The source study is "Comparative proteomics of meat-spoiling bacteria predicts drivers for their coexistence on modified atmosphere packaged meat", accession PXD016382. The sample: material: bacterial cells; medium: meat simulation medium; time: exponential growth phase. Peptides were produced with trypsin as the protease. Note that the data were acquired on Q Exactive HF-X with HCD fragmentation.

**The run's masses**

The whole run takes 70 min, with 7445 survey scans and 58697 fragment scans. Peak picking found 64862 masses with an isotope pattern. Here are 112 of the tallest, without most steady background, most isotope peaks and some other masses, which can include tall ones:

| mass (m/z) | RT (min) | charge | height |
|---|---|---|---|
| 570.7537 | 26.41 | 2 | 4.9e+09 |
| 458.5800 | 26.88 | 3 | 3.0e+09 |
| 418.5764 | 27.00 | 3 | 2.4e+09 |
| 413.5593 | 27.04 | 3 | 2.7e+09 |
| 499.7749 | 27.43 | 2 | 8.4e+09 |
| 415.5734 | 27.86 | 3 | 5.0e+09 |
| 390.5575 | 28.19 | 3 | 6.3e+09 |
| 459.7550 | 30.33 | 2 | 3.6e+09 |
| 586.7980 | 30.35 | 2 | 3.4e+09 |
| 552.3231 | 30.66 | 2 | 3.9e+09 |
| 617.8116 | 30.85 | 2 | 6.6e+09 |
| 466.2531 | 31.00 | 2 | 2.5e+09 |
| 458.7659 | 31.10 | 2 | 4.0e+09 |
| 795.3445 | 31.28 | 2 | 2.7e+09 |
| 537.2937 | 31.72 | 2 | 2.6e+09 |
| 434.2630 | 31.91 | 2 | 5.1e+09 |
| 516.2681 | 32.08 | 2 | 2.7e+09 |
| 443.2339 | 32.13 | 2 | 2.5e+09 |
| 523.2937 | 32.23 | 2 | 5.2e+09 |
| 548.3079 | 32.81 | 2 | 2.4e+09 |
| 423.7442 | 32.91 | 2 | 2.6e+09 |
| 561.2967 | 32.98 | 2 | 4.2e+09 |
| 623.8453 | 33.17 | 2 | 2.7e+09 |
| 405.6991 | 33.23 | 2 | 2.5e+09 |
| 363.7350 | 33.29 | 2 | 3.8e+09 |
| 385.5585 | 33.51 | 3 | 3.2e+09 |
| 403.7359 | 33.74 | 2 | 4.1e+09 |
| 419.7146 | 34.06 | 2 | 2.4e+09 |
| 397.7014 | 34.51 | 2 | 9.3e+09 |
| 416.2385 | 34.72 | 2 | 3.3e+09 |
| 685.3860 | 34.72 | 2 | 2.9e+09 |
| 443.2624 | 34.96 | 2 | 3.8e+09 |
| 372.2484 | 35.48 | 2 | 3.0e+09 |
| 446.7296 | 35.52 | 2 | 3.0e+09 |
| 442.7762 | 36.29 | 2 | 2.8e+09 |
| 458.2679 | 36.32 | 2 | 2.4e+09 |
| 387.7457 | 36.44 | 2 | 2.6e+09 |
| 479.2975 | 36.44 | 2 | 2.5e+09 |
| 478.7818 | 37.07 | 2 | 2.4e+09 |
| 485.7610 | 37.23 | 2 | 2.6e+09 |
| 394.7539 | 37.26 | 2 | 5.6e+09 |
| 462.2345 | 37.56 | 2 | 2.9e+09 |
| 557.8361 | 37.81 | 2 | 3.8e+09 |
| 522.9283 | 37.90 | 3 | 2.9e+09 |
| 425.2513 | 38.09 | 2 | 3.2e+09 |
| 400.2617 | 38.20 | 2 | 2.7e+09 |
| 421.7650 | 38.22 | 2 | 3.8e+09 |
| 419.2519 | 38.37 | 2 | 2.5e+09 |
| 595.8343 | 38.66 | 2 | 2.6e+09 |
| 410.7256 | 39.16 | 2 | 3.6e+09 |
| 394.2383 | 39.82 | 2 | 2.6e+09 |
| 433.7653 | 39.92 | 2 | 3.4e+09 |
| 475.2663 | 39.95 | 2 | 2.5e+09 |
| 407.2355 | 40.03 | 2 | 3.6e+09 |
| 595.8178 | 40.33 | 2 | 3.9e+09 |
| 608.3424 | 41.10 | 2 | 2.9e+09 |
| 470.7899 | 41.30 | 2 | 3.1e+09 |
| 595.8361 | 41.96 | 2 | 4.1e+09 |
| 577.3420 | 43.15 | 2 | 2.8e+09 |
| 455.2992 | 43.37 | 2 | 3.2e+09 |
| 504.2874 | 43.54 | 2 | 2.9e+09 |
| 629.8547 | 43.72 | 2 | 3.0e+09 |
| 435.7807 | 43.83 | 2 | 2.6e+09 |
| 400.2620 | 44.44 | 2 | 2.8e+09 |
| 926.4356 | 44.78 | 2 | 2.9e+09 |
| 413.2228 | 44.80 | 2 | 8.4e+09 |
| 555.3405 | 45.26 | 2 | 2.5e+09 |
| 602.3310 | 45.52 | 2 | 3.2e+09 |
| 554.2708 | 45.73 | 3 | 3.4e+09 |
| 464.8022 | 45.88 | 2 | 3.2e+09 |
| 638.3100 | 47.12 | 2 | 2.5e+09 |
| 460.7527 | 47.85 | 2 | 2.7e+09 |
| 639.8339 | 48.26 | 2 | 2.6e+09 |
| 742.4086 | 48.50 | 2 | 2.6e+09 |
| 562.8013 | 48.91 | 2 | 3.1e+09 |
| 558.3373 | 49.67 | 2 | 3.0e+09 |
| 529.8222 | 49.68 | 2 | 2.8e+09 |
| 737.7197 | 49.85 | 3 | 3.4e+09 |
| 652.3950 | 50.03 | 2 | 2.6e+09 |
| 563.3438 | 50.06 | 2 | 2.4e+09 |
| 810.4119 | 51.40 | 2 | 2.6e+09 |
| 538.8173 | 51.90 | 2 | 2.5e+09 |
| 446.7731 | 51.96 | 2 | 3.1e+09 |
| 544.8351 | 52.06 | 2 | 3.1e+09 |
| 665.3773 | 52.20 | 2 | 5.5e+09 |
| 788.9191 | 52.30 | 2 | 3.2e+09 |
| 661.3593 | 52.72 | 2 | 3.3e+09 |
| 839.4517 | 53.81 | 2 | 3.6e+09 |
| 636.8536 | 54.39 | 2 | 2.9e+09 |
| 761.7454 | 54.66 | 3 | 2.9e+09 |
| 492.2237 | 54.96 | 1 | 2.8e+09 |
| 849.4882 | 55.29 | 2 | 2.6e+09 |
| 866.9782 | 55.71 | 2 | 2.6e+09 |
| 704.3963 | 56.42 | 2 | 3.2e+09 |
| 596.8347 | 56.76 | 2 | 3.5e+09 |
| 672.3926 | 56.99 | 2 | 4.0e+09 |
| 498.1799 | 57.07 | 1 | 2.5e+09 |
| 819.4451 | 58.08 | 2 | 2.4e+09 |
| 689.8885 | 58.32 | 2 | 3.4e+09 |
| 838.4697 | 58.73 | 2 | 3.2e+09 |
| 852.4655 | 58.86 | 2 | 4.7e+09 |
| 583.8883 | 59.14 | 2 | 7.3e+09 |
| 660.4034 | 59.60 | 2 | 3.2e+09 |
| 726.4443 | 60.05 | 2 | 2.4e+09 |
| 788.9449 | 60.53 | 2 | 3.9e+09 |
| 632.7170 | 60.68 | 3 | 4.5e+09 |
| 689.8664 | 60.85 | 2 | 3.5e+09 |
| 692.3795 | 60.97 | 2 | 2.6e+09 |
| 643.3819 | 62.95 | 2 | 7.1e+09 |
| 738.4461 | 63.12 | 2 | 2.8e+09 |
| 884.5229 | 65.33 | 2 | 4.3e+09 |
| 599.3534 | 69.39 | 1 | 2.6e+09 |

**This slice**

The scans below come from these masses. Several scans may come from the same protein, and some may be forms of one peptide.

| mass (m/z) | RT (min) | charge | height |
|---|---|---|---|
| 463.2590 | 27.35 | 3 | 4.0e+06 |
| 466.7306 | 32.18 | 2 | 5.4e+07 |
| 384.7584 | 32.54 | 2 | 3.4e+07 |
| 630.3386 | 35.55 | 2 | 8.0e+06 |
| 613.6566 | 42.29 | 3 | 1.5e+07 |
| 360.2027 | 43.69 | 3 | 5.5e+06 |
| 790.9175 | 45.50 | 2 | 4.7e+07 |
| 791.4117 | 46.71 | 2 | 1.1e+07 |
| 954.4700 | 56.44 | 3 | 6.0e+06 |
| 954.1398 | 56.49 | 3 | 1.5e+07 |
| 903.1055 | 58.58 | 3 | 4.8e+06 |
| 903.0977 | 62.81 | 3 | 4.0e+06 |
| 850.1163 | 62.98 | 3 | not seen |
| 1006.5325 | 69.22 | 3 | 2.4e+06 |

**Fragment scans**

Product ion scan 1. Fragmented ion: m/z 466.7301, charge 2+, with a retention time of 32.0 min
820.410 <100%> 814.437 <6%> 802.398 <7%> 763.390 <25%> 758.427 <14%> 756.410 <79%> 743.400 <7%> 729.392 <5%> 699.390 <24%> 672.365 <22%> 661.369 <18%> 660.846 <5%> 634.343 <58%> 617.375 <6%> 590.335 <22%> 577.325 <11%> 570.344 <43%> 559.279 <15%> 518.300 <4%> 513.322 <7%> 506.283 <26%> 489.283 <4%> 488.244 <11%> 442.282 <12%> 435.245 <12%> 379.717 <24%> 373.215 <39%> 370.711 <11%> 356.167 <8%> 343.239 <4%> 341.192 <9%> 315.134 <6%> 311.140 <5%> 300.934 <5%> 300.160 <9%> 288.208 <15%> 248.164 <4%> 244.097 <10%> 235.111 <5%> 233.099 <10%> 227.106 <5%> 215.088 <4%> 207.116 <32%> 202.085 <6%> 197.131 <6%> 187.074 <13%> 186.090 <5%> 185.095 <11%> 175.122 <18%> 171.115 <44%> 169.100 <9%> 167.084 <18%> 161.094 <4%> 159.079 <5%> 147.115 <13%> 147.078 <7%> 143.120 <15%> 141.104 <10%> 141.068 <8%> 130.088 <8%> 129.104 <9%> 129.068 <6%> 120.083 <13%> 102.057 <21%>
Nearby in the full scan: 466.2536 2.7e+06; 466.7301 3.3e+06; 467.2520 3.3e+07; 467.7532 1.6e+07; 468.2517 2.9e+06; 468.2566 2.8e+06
Annotated peaks: 147.115 -> y1 +K | 373.215 -> y3 +PE | 488.244 -> y4 +D | 559.279 -> y5 +A | 672.365 -> y6 +L | 129.104 -> y1-18 | 130.088 -> y1-17 | 356.167 -> b3-18 | 102.057 -> a1 | 233.099 -> a2
Call: EMLADPEK - probable
Another precursor seems to contribute: GGAEVETLR, charge 2, m/z 466.25; its peaks: 175.122 -> y1 | 186.090 -> b3 | 288.208 -> y2 | 315.134 -> b4 | 518.300 -> y4 | 617.375 -> y5

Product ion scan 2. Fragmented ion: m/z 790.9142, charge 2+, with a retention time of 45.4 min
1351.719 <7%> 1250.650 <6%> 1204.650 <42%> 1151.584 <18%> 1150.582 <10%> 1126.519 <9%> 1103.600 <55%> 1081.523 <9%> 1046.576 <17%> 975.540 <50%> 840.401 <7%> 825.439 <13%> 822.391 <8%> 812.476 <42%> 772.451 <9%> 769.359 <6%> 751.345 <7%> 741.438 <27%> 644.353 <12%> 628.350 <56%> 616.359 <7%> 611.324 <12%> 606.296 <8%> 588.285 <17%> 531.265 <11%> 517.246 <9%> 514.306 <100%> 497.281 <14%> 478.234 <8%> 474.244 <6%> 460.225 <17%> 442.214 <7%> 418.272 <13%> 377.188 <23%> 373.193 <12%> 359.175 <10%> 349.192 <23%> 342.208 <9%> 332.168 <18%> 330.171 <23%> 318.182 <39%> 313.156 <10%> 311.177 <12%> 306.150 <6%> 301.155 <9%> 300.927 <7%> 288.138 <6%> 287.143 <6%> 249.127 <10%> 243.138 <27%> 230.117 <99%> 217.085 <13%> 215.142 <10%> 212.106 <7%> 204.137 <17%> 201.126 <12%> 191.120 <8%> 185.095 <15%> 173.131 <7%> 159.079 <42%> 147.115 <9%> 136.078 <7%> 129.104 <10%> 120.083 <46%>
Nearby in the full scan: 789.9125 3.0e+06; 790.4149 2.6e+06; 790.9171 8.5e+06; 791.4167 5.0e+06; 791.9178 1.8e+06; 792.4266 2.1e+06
Annotated peaks: 147.115 -> y1 +K | 204.137 -> y2 +G | 318.182 -> y3 +N | 514.306 -> y5 +PV | 628.350 -> y6 +N | 741.438 -> y7 +I | 812.476 -> y8 +A | 975.540 -> y9 +Y | 1046.576 -> y10 +A | 1103.600 -> y11 +G | 1204.650 -> y12 +T | 1351.719 -> y13 +F | 159.079 -> b2 +TG | 230.117 -> b3 +A | 377.188 -> b4 +F | 478.234 -> b5 +T | 606.296 -> b7 +GA | 769.359 -> b8 +Y | 840.401 -> b9 +A | 129.104 -> y1-18 | 301.155 -> y3-17 | 497.281 -> y5-17 | 611.324 -> y6-17 | 212.106 -> b3-18 | 359.175 -> b4-18 | 460.225 -> b5-18 | 517.246 -> b6-18 | 588.285 -> b7-18 | 822.391 -> b9-18 | 349.192 -> a4 | 249.127 -> internal FT | 288.138 -> internal FTG-18 | 306.150 -> internal FTG | 311.177 -> internal NPV | 120.083 -> immonium F | 136.078 -> immonium Y
Call: TGAFTGAYAINPVNGK - probable

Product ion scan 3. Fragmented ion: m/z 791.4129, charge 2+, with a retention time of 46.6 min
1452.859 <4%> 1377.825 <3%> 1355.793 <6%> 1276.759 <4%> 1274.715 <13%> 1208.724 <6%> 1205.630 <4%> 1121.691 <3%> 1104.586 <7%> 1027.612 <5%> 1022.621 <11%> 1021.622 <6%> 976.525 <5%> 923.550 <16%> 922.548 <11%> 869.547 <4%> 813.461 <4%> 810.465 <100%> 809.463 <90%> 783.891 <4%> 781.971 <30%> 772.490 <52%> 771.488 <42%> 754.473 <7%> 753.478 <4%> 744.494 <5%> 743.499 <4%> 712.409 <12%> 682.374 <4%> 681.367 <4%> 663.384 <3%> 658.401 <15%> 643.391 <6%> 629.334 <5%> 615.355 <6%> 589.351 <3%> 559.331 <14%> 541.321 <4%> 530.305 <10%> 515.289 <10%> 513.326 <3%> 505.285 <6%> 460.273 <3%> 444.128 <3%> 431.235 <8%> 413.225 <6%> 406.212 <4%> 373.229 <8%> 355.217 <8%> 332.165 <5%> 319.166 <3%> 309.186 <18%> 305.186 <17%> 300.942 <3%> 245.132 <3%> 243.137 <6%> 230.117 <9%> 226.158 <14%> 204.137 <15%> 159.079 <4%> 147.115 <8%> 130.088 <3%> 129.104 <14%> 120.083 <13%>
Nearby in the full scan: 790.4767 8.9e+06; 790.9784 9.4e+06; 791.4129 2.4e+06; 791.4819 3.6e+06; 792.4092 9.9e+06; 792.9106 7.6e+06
Compared with scan 2, this peptide measures about 1.00 Da heavier. Recurring here: that scan's b2, b3, y1 and y2. Moved by the same mass: scan 2's y6 to 629.334, y8 to 813.461, y9 to 976.525, y11 to 1104.586, y12 to 1205.630.
Annotated peaks: 147.115 -> y1 +K | 204.137 -> y2 +G | 319.166 -> y3 +N(deam) | 515.289 -> y5 +PV | 629.334 -> y6 +N | 813.461 -> y8 +AI | 976.525 -> y9 +Y | 1104.586 -> y11 +GA | 1205.630 -> y12 +T | 159.079 -> b2 +TG | 230.117 -> b3 +A | 129.104 -> y1-18 | 130.088 -> y1-17 | 120.083 -> immonium F
Call: TGAFTGAYAINPVN(deam)GK - probable

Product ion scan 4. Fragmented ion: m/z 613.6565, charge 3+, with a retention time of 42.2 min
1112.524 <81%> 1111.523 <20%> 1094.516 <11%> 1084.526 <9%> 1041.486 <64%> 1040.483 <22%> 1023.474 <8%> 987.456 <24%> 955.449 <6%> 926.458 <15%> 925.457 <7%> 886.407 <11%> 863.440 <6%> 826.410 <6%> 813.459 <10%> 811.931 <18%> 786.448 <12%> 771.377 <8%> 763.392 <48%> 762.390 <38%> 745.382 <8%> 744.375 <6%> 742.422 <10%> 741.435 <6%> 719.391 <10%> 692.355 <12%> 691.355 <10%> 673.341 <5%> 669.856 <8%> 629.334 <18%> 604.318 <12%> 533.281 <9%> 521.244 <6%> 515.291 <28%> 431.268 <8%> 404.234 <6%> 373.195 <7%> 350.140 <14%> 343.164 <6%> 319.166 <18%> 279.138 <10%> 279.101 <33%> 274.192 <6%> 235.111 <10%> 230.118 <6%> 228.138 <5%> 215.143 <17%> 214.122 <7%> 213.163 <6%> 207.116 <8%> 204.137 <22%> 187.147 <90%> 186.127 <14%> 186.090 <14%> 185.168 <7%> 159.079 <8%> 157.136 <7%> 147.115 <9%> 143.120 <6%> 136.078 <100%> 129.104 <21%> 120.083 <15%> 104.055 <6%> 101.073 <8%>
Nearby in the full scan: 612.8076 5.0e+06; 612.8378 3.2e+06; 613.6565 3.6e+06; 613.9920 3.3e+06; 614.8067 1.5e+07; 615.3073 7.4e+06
Relative to scan 3, this peptide measures about 257.14 Da heavier. Recurring here: scan 3's y1, y2, y3, y5, y6 and y8.
Annotated peaks: 147.115 -> y1 +K | 204.137 -> y2 +G | 319.166 -> y3 +N(deam) | 515.291 -> y5 +PV | 629.334 -> y6 +N | 742.422 -> y7 +I | 813.459 -> y8 +A | 863.440 -> b9 | 129.104 -> y1-18 | 186.127 -> y2-18 | 230.118 -> internal TGA | 120.083 -> immonium F | 136.078 -> immonium Y
Call: EKTGAFTGAYAINPVN(deam)GK - probable

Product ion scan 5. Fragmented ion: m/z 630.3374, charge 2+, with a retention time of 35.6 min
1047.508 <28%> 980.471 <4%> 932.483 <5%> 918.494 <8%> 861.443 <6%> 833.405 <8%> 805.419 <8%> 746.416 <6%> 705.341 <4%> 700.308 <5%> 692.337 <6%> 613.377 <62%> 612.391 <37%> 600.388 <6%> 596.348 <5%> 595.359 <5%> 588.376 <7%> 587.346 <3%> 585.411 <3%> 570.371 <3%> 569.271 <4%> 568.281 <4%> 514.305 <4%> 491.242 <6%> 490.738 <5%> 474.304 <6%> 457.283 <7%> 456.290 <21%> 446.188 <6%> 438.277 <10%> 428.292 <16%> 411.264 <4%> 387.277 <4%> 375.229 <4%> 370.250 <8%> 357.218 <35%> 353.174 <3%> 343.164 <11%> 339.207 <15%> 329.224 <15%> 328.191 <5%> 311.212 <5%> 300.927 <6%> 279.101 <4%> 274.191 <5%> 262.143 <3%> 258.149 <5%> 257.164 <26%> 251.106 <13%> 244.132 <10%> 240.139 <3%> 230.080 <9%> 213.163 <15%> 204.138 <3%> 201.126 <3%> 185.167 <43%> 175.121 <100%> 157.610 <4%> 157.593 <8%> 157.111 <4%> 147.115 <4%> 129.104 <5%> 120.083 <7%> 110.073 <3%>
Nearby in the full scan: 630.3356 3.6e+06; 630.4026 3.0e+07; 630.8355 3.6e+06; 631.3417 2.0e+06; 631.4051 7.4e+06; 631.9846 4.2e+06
Annotated peaks: 147.115 -> y1 +K | 262.143 -> y2 +D | 375.229 -> y3 +I | 474.304 -> y4 +V | 746.416 -> y7 +GNT | 861.443 -> y8 +D | 932.483 -> y9 +A | 1047.508 -> y10 +D | 213.163 -> b2 +VI | 328.191 -> b3 +D | 129.104 -> y1-18 | 244.132 -> y2-18 | 357.218 -> y3-18 | 456.290 -> y4-18 | 185.167 -> a2
Call: VIDADGNTVIDK - confident
Another precursor seems to contribute: DYFGAHTYER, charge 2, m/z 629.79; its peaks: 175.121 -> y1 | 279.101 -> b2 | 568.281 -> y4 | 705.341 -> y5 | 833.405 -> y7 | 980.471 -> y8

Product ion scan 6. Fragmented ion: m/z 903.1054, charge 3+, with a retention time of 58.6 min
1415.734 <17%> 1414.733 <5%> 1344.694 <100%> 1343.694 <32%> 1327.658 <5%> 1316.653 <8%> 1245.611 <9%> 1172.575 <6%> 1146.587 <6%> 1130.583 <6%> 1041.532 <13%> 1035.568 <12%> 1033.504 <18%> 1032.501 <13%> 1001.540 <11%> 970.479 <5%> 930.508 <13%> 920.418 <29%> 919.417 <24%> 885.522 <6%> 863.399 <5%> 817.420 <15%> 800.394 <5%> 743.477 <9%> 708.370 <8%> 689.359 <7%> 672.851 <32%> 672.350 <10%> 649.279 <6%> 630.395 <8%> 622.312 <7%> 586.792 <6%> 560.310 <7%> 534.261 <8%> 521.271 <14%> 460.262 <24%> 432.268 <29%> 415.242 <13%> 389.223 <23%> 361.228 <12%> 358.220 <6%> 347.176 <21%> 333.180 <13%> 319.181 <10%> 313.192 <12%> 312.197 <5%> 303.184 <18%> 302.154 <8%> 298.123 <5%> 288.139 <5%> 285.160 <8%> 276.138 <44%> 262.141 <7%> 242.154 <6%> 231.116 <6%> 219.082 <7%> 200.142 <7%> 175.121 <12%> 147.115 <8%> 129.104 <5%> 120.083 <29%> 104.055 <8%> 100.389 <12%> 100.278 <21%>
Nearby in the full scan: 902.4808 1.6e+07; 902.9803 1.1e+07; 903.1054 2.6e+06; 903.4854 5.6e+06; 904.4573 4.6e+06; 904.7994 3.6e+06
Annotated peaks: 147.115 -> y1 +K | 262.141 -> y2 +D | 333.180 -> y3 +A | 560.310 -> y5 +NI | 689.359 -> y6 +E | 817.420 -> y7 +Q | 930.508 -> y8 +I | 1001.540 -> y9 +A | 1130.583 -> y10 +E | 1245.611 -> y11 +D | 1316.653 -> y12 +A | 285.160 -> b3 +NGL | 1041.532 -> b10 | 521.271 -> b10^2+ | 1172.575 -> b11 +M | 586.792 -> b11^2+ | 622.312 -> b12^2+ +A | 129.104 -> y1-18 | 800.394 -> y7-17 | 104.055 -> immonium M
Call: NGLAKDELEAMAM(ox)ADEAIQENIADK selected as M+1 - confident

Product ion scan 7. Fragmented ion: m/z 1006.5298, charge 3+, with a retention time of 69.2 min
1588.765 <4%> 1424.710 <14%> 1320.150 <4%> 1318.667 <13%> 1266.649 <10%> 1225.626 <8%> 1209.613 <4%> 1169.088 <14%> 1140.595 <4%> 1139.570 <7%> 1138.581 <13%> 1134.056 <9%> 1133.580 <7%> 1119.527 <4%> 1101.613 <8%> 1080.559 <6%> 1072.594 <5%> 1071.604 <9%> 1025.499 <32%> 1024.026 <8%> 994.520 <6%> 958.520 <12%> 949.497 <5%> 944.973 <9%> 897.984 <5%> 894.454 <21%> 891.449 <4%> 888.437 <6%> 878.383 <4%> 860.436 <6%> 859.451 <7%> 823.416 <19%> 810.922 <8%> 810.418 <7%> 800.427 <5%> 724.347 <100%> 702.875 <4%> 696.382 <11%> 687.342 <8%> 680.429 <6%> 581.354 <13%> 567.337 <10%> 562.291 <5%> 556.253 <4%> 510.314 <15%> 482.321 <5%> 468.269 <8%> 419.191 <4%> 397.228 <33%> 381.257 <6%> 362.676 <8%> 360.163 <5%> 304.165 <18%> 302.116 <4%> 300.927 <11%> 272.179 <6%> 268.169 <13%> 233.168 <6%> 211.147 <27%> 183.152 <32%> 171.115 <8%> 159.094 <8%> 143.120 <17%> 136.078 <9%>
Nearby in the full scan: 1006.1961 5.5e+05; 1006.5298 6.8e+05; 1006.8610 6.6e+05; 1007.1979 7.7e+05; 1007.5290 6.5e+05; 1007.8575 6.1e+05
Annotated peaks: 304.165 -> y2 +ER | 419.191 -> y3 +D | 556.253 -> y4 +H | 724.347 -> y6 +PA | 362.676 -> y6^2+ | 823.416 -> y7 +V | 894.454 -> y8 +A | 1025.499 -> y9 +M | 1138.581 -> y10 +I | 1209.613 -> y11 +A | 1266.649 -> y12 +G | 1424.710 -> y14 +GT | 888.437 -> y17^2+ +STY | 944.973 -> y18^2+ +L | 994.520 -> y19^2+ +V | 1169.088 -> y22^2+ +ADY | 1225.626 -> y23^2+ +I | 1318.667 -> y24^2+ +W | 171.115 -> b2 +AV | 268.169 -> b3 +P | 381.257 -> b4 +I | 567.337 -> b5 +W | 680.429 -> b6 +I | 143.120 -> a2 | 183.152 -> internal PI-28 | 211.147 -> internal PI | 397.228 -> internal PIW | 510.314 -> internal PIWI | 581.354 -> internal PIWIA | 696.382 -> internal PIWIAD | 136.078 -> immonium Y | 159.094 -> immonium W
Call: AVPIWIADYVLSTYGTGAIMAVPAHDER selected as M+1 - confident

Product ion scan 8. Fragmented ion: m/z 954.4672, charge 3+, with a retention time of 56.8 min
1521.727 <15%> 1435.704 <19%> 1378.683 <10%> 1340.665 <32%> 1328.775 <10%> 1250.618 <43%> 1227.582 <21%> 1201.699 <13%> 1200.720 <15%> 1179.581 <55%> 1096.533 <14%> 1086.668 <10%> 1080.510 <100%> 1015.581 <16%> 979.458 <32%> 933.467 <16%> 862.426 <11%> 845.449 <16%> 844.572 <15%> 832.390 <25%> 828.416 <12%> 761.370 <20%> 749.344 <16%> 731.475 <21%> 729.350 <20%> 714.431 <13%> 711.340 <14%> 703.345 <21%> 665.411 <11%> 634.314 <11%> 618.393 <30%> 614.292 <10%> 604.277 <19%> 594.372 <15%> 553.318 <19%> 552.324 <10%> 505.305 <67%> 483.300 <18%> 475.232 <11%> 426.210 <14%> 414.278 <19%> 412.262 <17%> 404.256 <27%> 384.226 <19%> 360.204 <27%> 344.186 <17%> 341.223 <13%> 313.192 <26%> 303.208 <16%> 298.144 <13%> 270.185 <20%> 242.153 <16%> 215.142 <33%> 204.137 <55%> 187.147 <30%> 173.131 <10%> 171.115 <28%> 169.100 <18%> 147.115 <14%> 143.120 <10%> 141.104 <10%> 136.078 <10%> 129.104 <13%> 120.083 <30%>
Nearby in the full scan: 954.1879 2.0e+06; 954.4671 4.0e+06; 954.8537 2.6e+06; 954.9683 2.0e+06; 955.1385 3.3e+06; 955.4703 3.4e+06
Annotated peaks: 147.115 -> y1 +K | 634.314 -> y6 | 749.344 -> y7 +D | 862.426 -> y8 +I | 933.467 -> y9 +A | 1096.533 -> y10 +Y | 1521.727 -> y14 | 761.370 -> y14^2+ | 1227.582 -> b11 | 614.292 -> b11^2+ | 1340.665 -> b12 +L | 129.104 -> y1-18 | 344.186 -> y3-17 | 120.083 -> immonium F | 136.078 -> immonium Y
Call: VLHPM(ox)GWDAFGLPAEQYAIDTGN(deam)DVK - likely; else VLHPMGW(ox)DAFGLPAEQYAIDTGN(deam)DVK - unlikely

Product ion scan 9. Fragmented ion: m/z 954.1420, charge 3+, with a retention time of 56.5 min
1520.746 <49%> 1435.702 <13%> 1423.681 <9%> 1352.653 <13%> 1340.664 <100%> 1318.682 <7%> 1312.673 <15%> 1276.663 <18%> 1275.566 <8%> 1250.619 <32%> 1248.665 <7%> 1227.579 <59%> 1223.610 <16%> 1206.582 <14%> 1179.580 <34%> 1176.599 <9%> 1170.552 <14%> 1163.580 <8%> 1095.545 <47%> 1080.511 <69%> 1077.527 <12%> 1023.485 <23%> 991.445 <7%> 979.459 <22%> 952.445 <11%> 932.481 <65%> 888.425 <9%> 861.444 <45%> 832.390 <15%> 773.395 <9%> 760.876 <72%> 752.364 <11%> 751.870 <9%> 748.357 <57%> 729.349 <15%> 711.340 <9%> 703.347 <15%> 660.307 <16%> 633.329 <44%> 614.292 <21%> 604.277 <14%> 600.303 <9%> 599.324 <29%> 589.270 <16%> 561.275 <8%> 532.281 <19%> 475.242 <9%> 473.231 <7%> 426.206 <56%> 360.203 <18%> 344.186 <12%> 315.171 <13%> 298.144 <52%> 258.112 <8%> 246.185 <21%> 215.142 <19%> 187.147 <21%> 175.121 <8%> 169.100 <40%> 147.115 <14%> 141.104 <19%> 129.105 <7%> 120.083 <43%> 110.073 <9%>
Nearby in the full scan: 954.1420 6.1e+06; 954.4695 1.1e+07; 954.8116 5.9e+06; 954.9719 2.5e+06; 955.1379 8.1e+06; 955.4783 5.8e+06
Annotated peaks: 147.115 -> y1 +K | 246.185 -> y2 +V | 532.281 -> y5 +GND | 633.329 -> y6 +T | 748.357 -> y7 +D | 861.444 -> y8 +I | 932.481 -> y9 +A | 1095.545 -> y10 +Y | 1223.610 -> y11 +Q | 1352.653 -> y12 +E | 1423.681 -> y13 +A | 1520.746 -> y14 +P | 760.876 -> y14^2+ | 952.445 -> b8 | 1023.485 -> b9 +A | 1170.552 -> b10 +F | 1227.579 -> b11 +G | 614.292 -> b11^2+ | 1340.664 -> b12 +L | 129.105 -> y1-18 | 344.186 -> y3-17 | 1077.527 -> y10-18 | 1206.582 -> y11-17 | 703.347 -> y13-18^2+ | 751.870 -> y14-18^2+ | 752.364 -> y14-17^2+ | 1163.580 -> b11-64 | 1276.663 -> b12-64 | 1312.673 -> a12 | 141.104 -> internal PA-28 | 169.100 -> internal PA | 258.112 -> internal EQ | 298.144 -> internal PAE | 426.206 -> internal PAEQ | 589.270 -> internal PAEQY | 660.307 -> internal PAEQYA | 110.073 -> immonium H | 120.083 -> immonium F
Call: VLHPM(ox)GWDAFGLPAEQYAIDTGNDVK - confident
Another precursor seems to contribute: TLEEGQAVTFEVEDGQR, charge 2, m/z 954.47; its peaks: 175.121 -> y1 | 215.142 -> b2 | 360.203 -> y3 | 473.231 -> b4 | 604.277 -> y5 | 729.349 -> b7 | 832.390 -> y7 | 979.459 -> y8 | 1080.511 -> y9 | 1179.580 -> y10 | 1250.619 -> y11 | 1435.702 -> y13

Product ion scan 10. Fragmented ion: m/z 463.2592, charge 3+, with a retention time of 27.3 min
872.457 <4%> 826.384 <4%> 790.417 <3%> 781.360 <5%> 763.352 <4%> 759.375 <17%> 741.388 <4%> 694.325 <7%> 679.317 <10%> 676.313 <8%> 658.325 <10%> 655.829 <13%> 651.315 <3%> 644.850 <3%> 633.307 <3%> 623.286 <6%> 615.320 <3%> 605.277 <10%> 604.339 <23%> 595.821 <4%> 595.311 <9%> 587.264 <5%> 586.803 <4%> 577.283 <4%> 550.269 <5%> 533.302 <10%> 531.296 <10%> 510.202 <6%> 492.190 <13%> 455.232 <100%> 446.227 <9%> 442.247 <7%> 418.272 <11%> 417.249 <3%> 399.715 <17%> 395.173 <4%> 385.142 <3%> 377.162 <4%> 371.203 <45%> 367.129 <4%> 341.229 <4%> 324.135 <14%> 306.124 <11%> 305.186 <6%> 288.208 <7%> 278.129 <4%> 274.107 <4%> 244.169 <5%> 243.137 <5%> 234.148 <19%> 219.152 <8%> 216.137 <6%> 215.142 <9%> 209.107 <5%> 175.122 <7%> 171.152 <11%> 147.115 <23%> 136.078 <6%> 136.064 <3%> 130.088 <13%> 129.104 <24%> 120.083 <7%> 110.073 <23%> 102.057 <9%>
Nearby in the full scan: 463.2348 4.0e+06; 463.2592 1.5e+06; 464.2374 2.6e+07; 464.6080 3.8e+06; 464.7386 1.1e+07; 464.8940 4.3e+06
Annotated peaks: 147.115 -> y1 +K | 595.311 -> y10^2+ | 644.850 -> y11^2+ +V | 130.088 -> y1-17 | 586.803 -> y10-17^2+ | 171.152 -> a2
Call: VVNDKNETVIEK - probable

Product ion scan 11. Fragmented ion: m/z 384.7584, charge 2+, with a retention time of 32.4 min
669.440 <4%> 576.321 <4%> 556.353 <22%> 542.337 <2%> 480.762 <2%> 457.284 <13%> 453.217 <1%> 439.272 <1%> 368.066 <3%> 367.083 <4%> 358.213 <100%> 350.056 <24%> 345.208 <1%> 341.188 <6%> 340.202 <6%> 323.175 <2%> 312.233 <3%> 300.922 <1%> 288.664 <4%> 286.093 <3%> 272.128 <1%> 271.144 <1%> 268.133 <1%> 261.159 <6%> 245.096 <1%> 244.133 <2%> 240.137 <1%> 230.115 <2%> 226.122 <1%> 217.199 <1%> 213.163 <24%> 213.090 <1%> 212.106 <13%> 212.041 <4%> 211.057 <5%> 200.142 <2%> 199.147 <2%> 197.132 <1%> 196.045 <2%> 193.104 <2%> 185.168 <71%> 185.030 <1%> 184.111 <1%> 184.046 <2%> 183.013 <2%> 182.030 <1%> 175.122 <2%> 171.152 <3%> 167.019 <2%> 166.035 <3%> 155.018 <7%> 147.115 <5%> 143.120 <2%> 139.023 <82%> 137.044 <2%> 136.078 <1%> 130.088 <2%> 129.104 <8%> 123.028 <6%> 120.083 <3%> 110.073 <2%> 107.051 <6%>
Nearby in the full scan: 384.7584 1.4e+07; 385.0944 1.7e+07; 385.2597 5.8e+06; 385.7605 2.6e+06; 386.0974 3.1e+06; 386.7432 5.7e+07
Annotated peaks: 147.115 -> y1 +K | 261.159 -> y2 +N | 358.213 -> y3 +P | 457.284 -> y4 +V | 556.353 -> y5 +V | 669.440 -> y6 +I | 213.163 -> b2 +VI | 312.233 -> b3 +V | 129.104 -> y1-18 | 130.088 -> y1-17 | 244.133 -> y2-17 | 340.202 -> y3-18 | 341.188 -> y3-17 | 439.272 -> y4-18 | 185.168 -> a2 | 171.152 -> internal VV-28 | 184.111 -> internal PN-28 | 197.132 -> internal VP | 199.147 -> internal VV | 212.106 -> internal PN
Call: VIVVPNK - confident

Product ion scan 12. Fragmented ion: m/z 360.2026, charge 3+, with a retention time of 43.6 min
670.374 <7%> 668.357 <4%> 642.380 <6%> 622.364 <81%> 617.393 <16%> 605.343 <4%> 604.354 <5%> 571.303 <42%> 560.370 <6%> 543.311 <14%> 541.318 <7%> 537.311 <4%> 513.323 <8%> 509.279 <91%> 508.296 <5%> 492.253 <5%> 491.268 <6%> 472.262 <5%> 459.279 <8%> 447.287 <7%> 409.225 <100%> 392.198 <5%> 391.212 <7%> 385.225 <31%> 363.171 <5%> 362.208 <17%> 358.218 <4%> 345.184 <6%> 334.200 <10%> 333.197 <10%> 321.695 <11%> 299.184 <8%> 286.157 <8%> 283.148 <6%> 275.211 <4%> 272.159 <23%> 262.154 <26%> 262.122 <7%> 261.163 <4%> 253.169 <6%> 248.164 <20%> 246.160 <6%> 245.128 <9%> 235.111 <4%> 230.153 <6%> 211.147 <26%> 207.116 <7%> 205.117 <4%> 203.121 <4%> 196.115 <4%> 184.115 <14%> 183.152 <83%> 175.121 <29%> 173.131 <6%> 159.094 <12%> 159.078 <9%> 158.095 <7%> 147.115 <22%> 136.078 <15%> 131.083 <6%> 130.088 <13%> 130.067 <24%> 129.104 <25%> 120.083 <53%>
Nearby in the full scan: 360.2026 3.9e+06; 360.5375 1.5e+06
Annotated peaks: 175.121 -> y1 +R | 262.154 -> y2 +S | 409.225 -> y3 +F | 205.117 -> y3^2+ | 508.296 -> y4 +V | 385.225 -> b3 +LRD | 571.303 -> b4 +W | 286.157 -> b4^2+ | 670.374 -> b5 +V | 158.095 -> y1-17 | 245.128 -> y2-17 | 391.212 -> y3-18 | 392.198 -> y3-17 | 491.268 -> y4-17 | 253.169 -> b2-17 | 543.311 -> a4 | 642.380 -> a5 | 120.083 -> immonium F | 159.094 -> immonium W
Call: LRDWVFSR - confident

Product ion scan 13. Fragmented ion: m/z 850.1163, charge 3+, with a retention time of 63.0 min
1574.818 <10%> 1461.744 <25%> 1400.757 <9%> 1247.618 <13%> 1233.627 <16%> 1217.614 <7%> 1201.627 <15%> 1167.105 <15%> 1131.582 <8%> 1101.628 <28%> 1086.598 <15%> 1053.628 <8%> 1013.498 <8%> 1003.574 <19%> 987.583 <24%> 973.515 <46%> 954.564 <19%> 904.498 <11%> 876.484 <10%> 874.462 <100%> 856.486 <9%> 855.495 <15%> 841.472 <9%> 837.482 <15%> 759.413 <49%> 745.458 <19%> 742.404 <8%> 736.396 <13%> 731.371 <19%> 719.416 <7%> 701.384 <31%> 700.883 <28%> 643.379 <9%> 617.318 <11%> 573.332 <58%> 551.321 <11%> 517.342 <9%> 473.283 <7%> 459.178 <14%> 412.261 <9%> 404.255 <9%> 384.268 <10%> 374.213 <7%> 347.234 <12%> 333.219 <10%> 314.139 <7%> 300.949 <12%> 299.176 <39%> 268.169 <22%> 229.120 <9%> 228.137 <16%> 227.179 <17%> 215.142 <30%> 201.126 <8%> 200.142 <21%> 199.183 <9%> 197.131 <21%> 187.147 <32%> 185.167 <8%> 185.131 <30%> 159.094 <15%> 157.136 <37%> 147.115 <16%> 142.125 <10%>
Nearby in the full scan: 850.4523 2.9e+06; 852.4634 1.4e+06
Annotated peaks: 147.115 -> y1 +K | 347.234 -> y3 +SI | 573.332 -> y5 +PE | 759.413 -> y6 +W | 973.515 -> y8 +VD | 1086.598 -> y9 +L | 1201.627 -> y10 +D | 1131.582 -> y19^2+ | 1167.105 -> y20^2+ +A | 215.142 -> b2 +IT | 904.498 -> b8 | 1003.574 -> b9 +V | 1233.627 -> b11 +DD | 617.318 -> b11^2+ | 1461.744 -> b13 +LD | 731.371 -> b13^2+ | 1574.818 -> b14 +L | 197.131 -> b2-18 | 268.169 -> b3-18 | 187.147 -> a2 | 201.126 -> internal SI | 229.120 -> internal DL | 314.139 -> internal PES | 459.178 -> internal DDLD | 159.094 -> immonium W
Call: ITAYADRLVDDLDLVDWPESIK selected as M+1 - confident

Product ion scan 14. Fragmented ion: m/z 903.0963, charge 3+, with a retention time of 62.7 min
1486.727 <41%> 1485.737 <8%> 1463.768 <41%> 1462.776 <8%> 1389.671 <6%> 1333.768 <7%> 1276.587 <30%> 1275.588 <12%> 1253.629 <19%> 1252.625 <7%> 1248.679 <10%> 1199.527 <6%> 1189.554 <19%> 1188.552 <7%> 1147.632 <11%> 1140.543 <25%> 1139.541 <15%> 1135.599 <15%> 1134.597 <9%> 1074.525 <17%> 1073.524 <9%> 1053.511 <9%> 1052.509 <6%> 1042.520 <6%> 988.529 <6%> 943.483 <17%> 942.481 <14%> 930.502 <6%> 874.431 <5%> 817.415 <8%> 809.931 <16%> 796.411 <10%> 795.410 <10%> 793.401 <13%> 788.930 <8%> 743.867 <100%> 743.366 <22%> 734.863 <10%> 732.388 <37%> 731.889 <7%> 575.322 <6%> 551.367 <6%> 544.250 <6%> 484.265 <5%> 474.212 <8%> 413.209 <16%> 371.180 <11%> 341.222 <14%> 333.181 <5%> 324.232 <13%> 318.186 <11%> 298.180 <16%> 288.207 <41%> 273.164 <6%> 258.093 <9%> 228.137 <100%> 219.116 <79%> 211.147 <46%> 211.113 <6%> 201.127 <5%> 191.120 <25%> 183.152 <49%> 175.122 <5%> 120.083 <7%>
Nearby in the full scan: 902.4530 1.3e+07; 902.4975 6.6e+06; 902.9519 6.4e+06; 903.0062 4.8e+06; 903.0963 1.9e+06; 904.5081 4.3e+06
Annotated peaks: none
Call: unassigned

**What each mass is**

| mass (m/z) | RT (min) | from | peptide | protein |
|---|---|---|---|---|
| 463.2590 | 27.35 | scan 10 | VVNDKNETVIEK | Gram-positive cocci surface proteins LPxTG domain-containing protein (A0A291BXI3) |
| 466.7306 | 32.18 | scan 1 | EMLADPEK | leuS |
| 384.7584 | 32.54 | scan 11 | VIVVPNK | leuS |
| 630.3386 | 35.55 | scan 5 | VIDADGNTVIDK | Gram-positive cocci surface proteins LPxTG domain-containing protein (A0A291BXI3) |
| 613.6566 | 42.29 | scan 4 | EKTGAFTGAYAINPVN(deam)GK | leuS |
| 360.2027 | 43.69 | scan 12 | LRDWVFSR | leuS |
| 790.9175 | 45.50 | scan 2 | TGAFTGAYAINPVNGK | leuS |
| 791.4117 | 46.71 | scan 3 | TGAFTGAYAINPVN(deam)GK | leuS |
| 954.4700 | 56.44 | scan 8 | VLHPM(ox)GWDAFGLPAEQYAIDTGN(deam)DVK (uncertain) | leuS, if the peptide is right |
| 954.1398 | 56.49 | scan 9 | VLHPM(ox)GWDAFGLPAEQYAIDTGNDVK | leuS |
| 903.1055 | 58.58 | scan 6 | NGLAKDELEAMAM(ox)ADEAIQENIADK selected as M+1 | leuS |
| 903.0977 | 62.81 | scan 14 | no label | - |
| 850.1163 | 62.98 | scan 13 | ITAYADRLVDDLDLVDWPESIK selected as M+1 | leuS |
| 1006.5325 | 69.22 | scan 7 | AVPIWIADYVLSTYGTGAIMAVPAHDER selected as M+1 | leuS |

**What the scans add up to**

- Scans 1, 2, 3, 4, 6, 7, 9, 11, 12 and 13: 9 peptides of Leucine--tRNA ligase (leuS, A0A1D2L472). These scans cover residues 72-97, 194-215, 299-344, 412-419, 510-517, 763-787 and 792-798 of its 805 residues. Scan 8 may belong here too.
- Scans 5 and 10: 2 peptides of Gram-positive cocci surface proteins LPxTG domain-containing protein (CNY62_05655, A0A291BXI3). These scans cover residues 1888-1899 and 1982-1993 of its 2998 residues.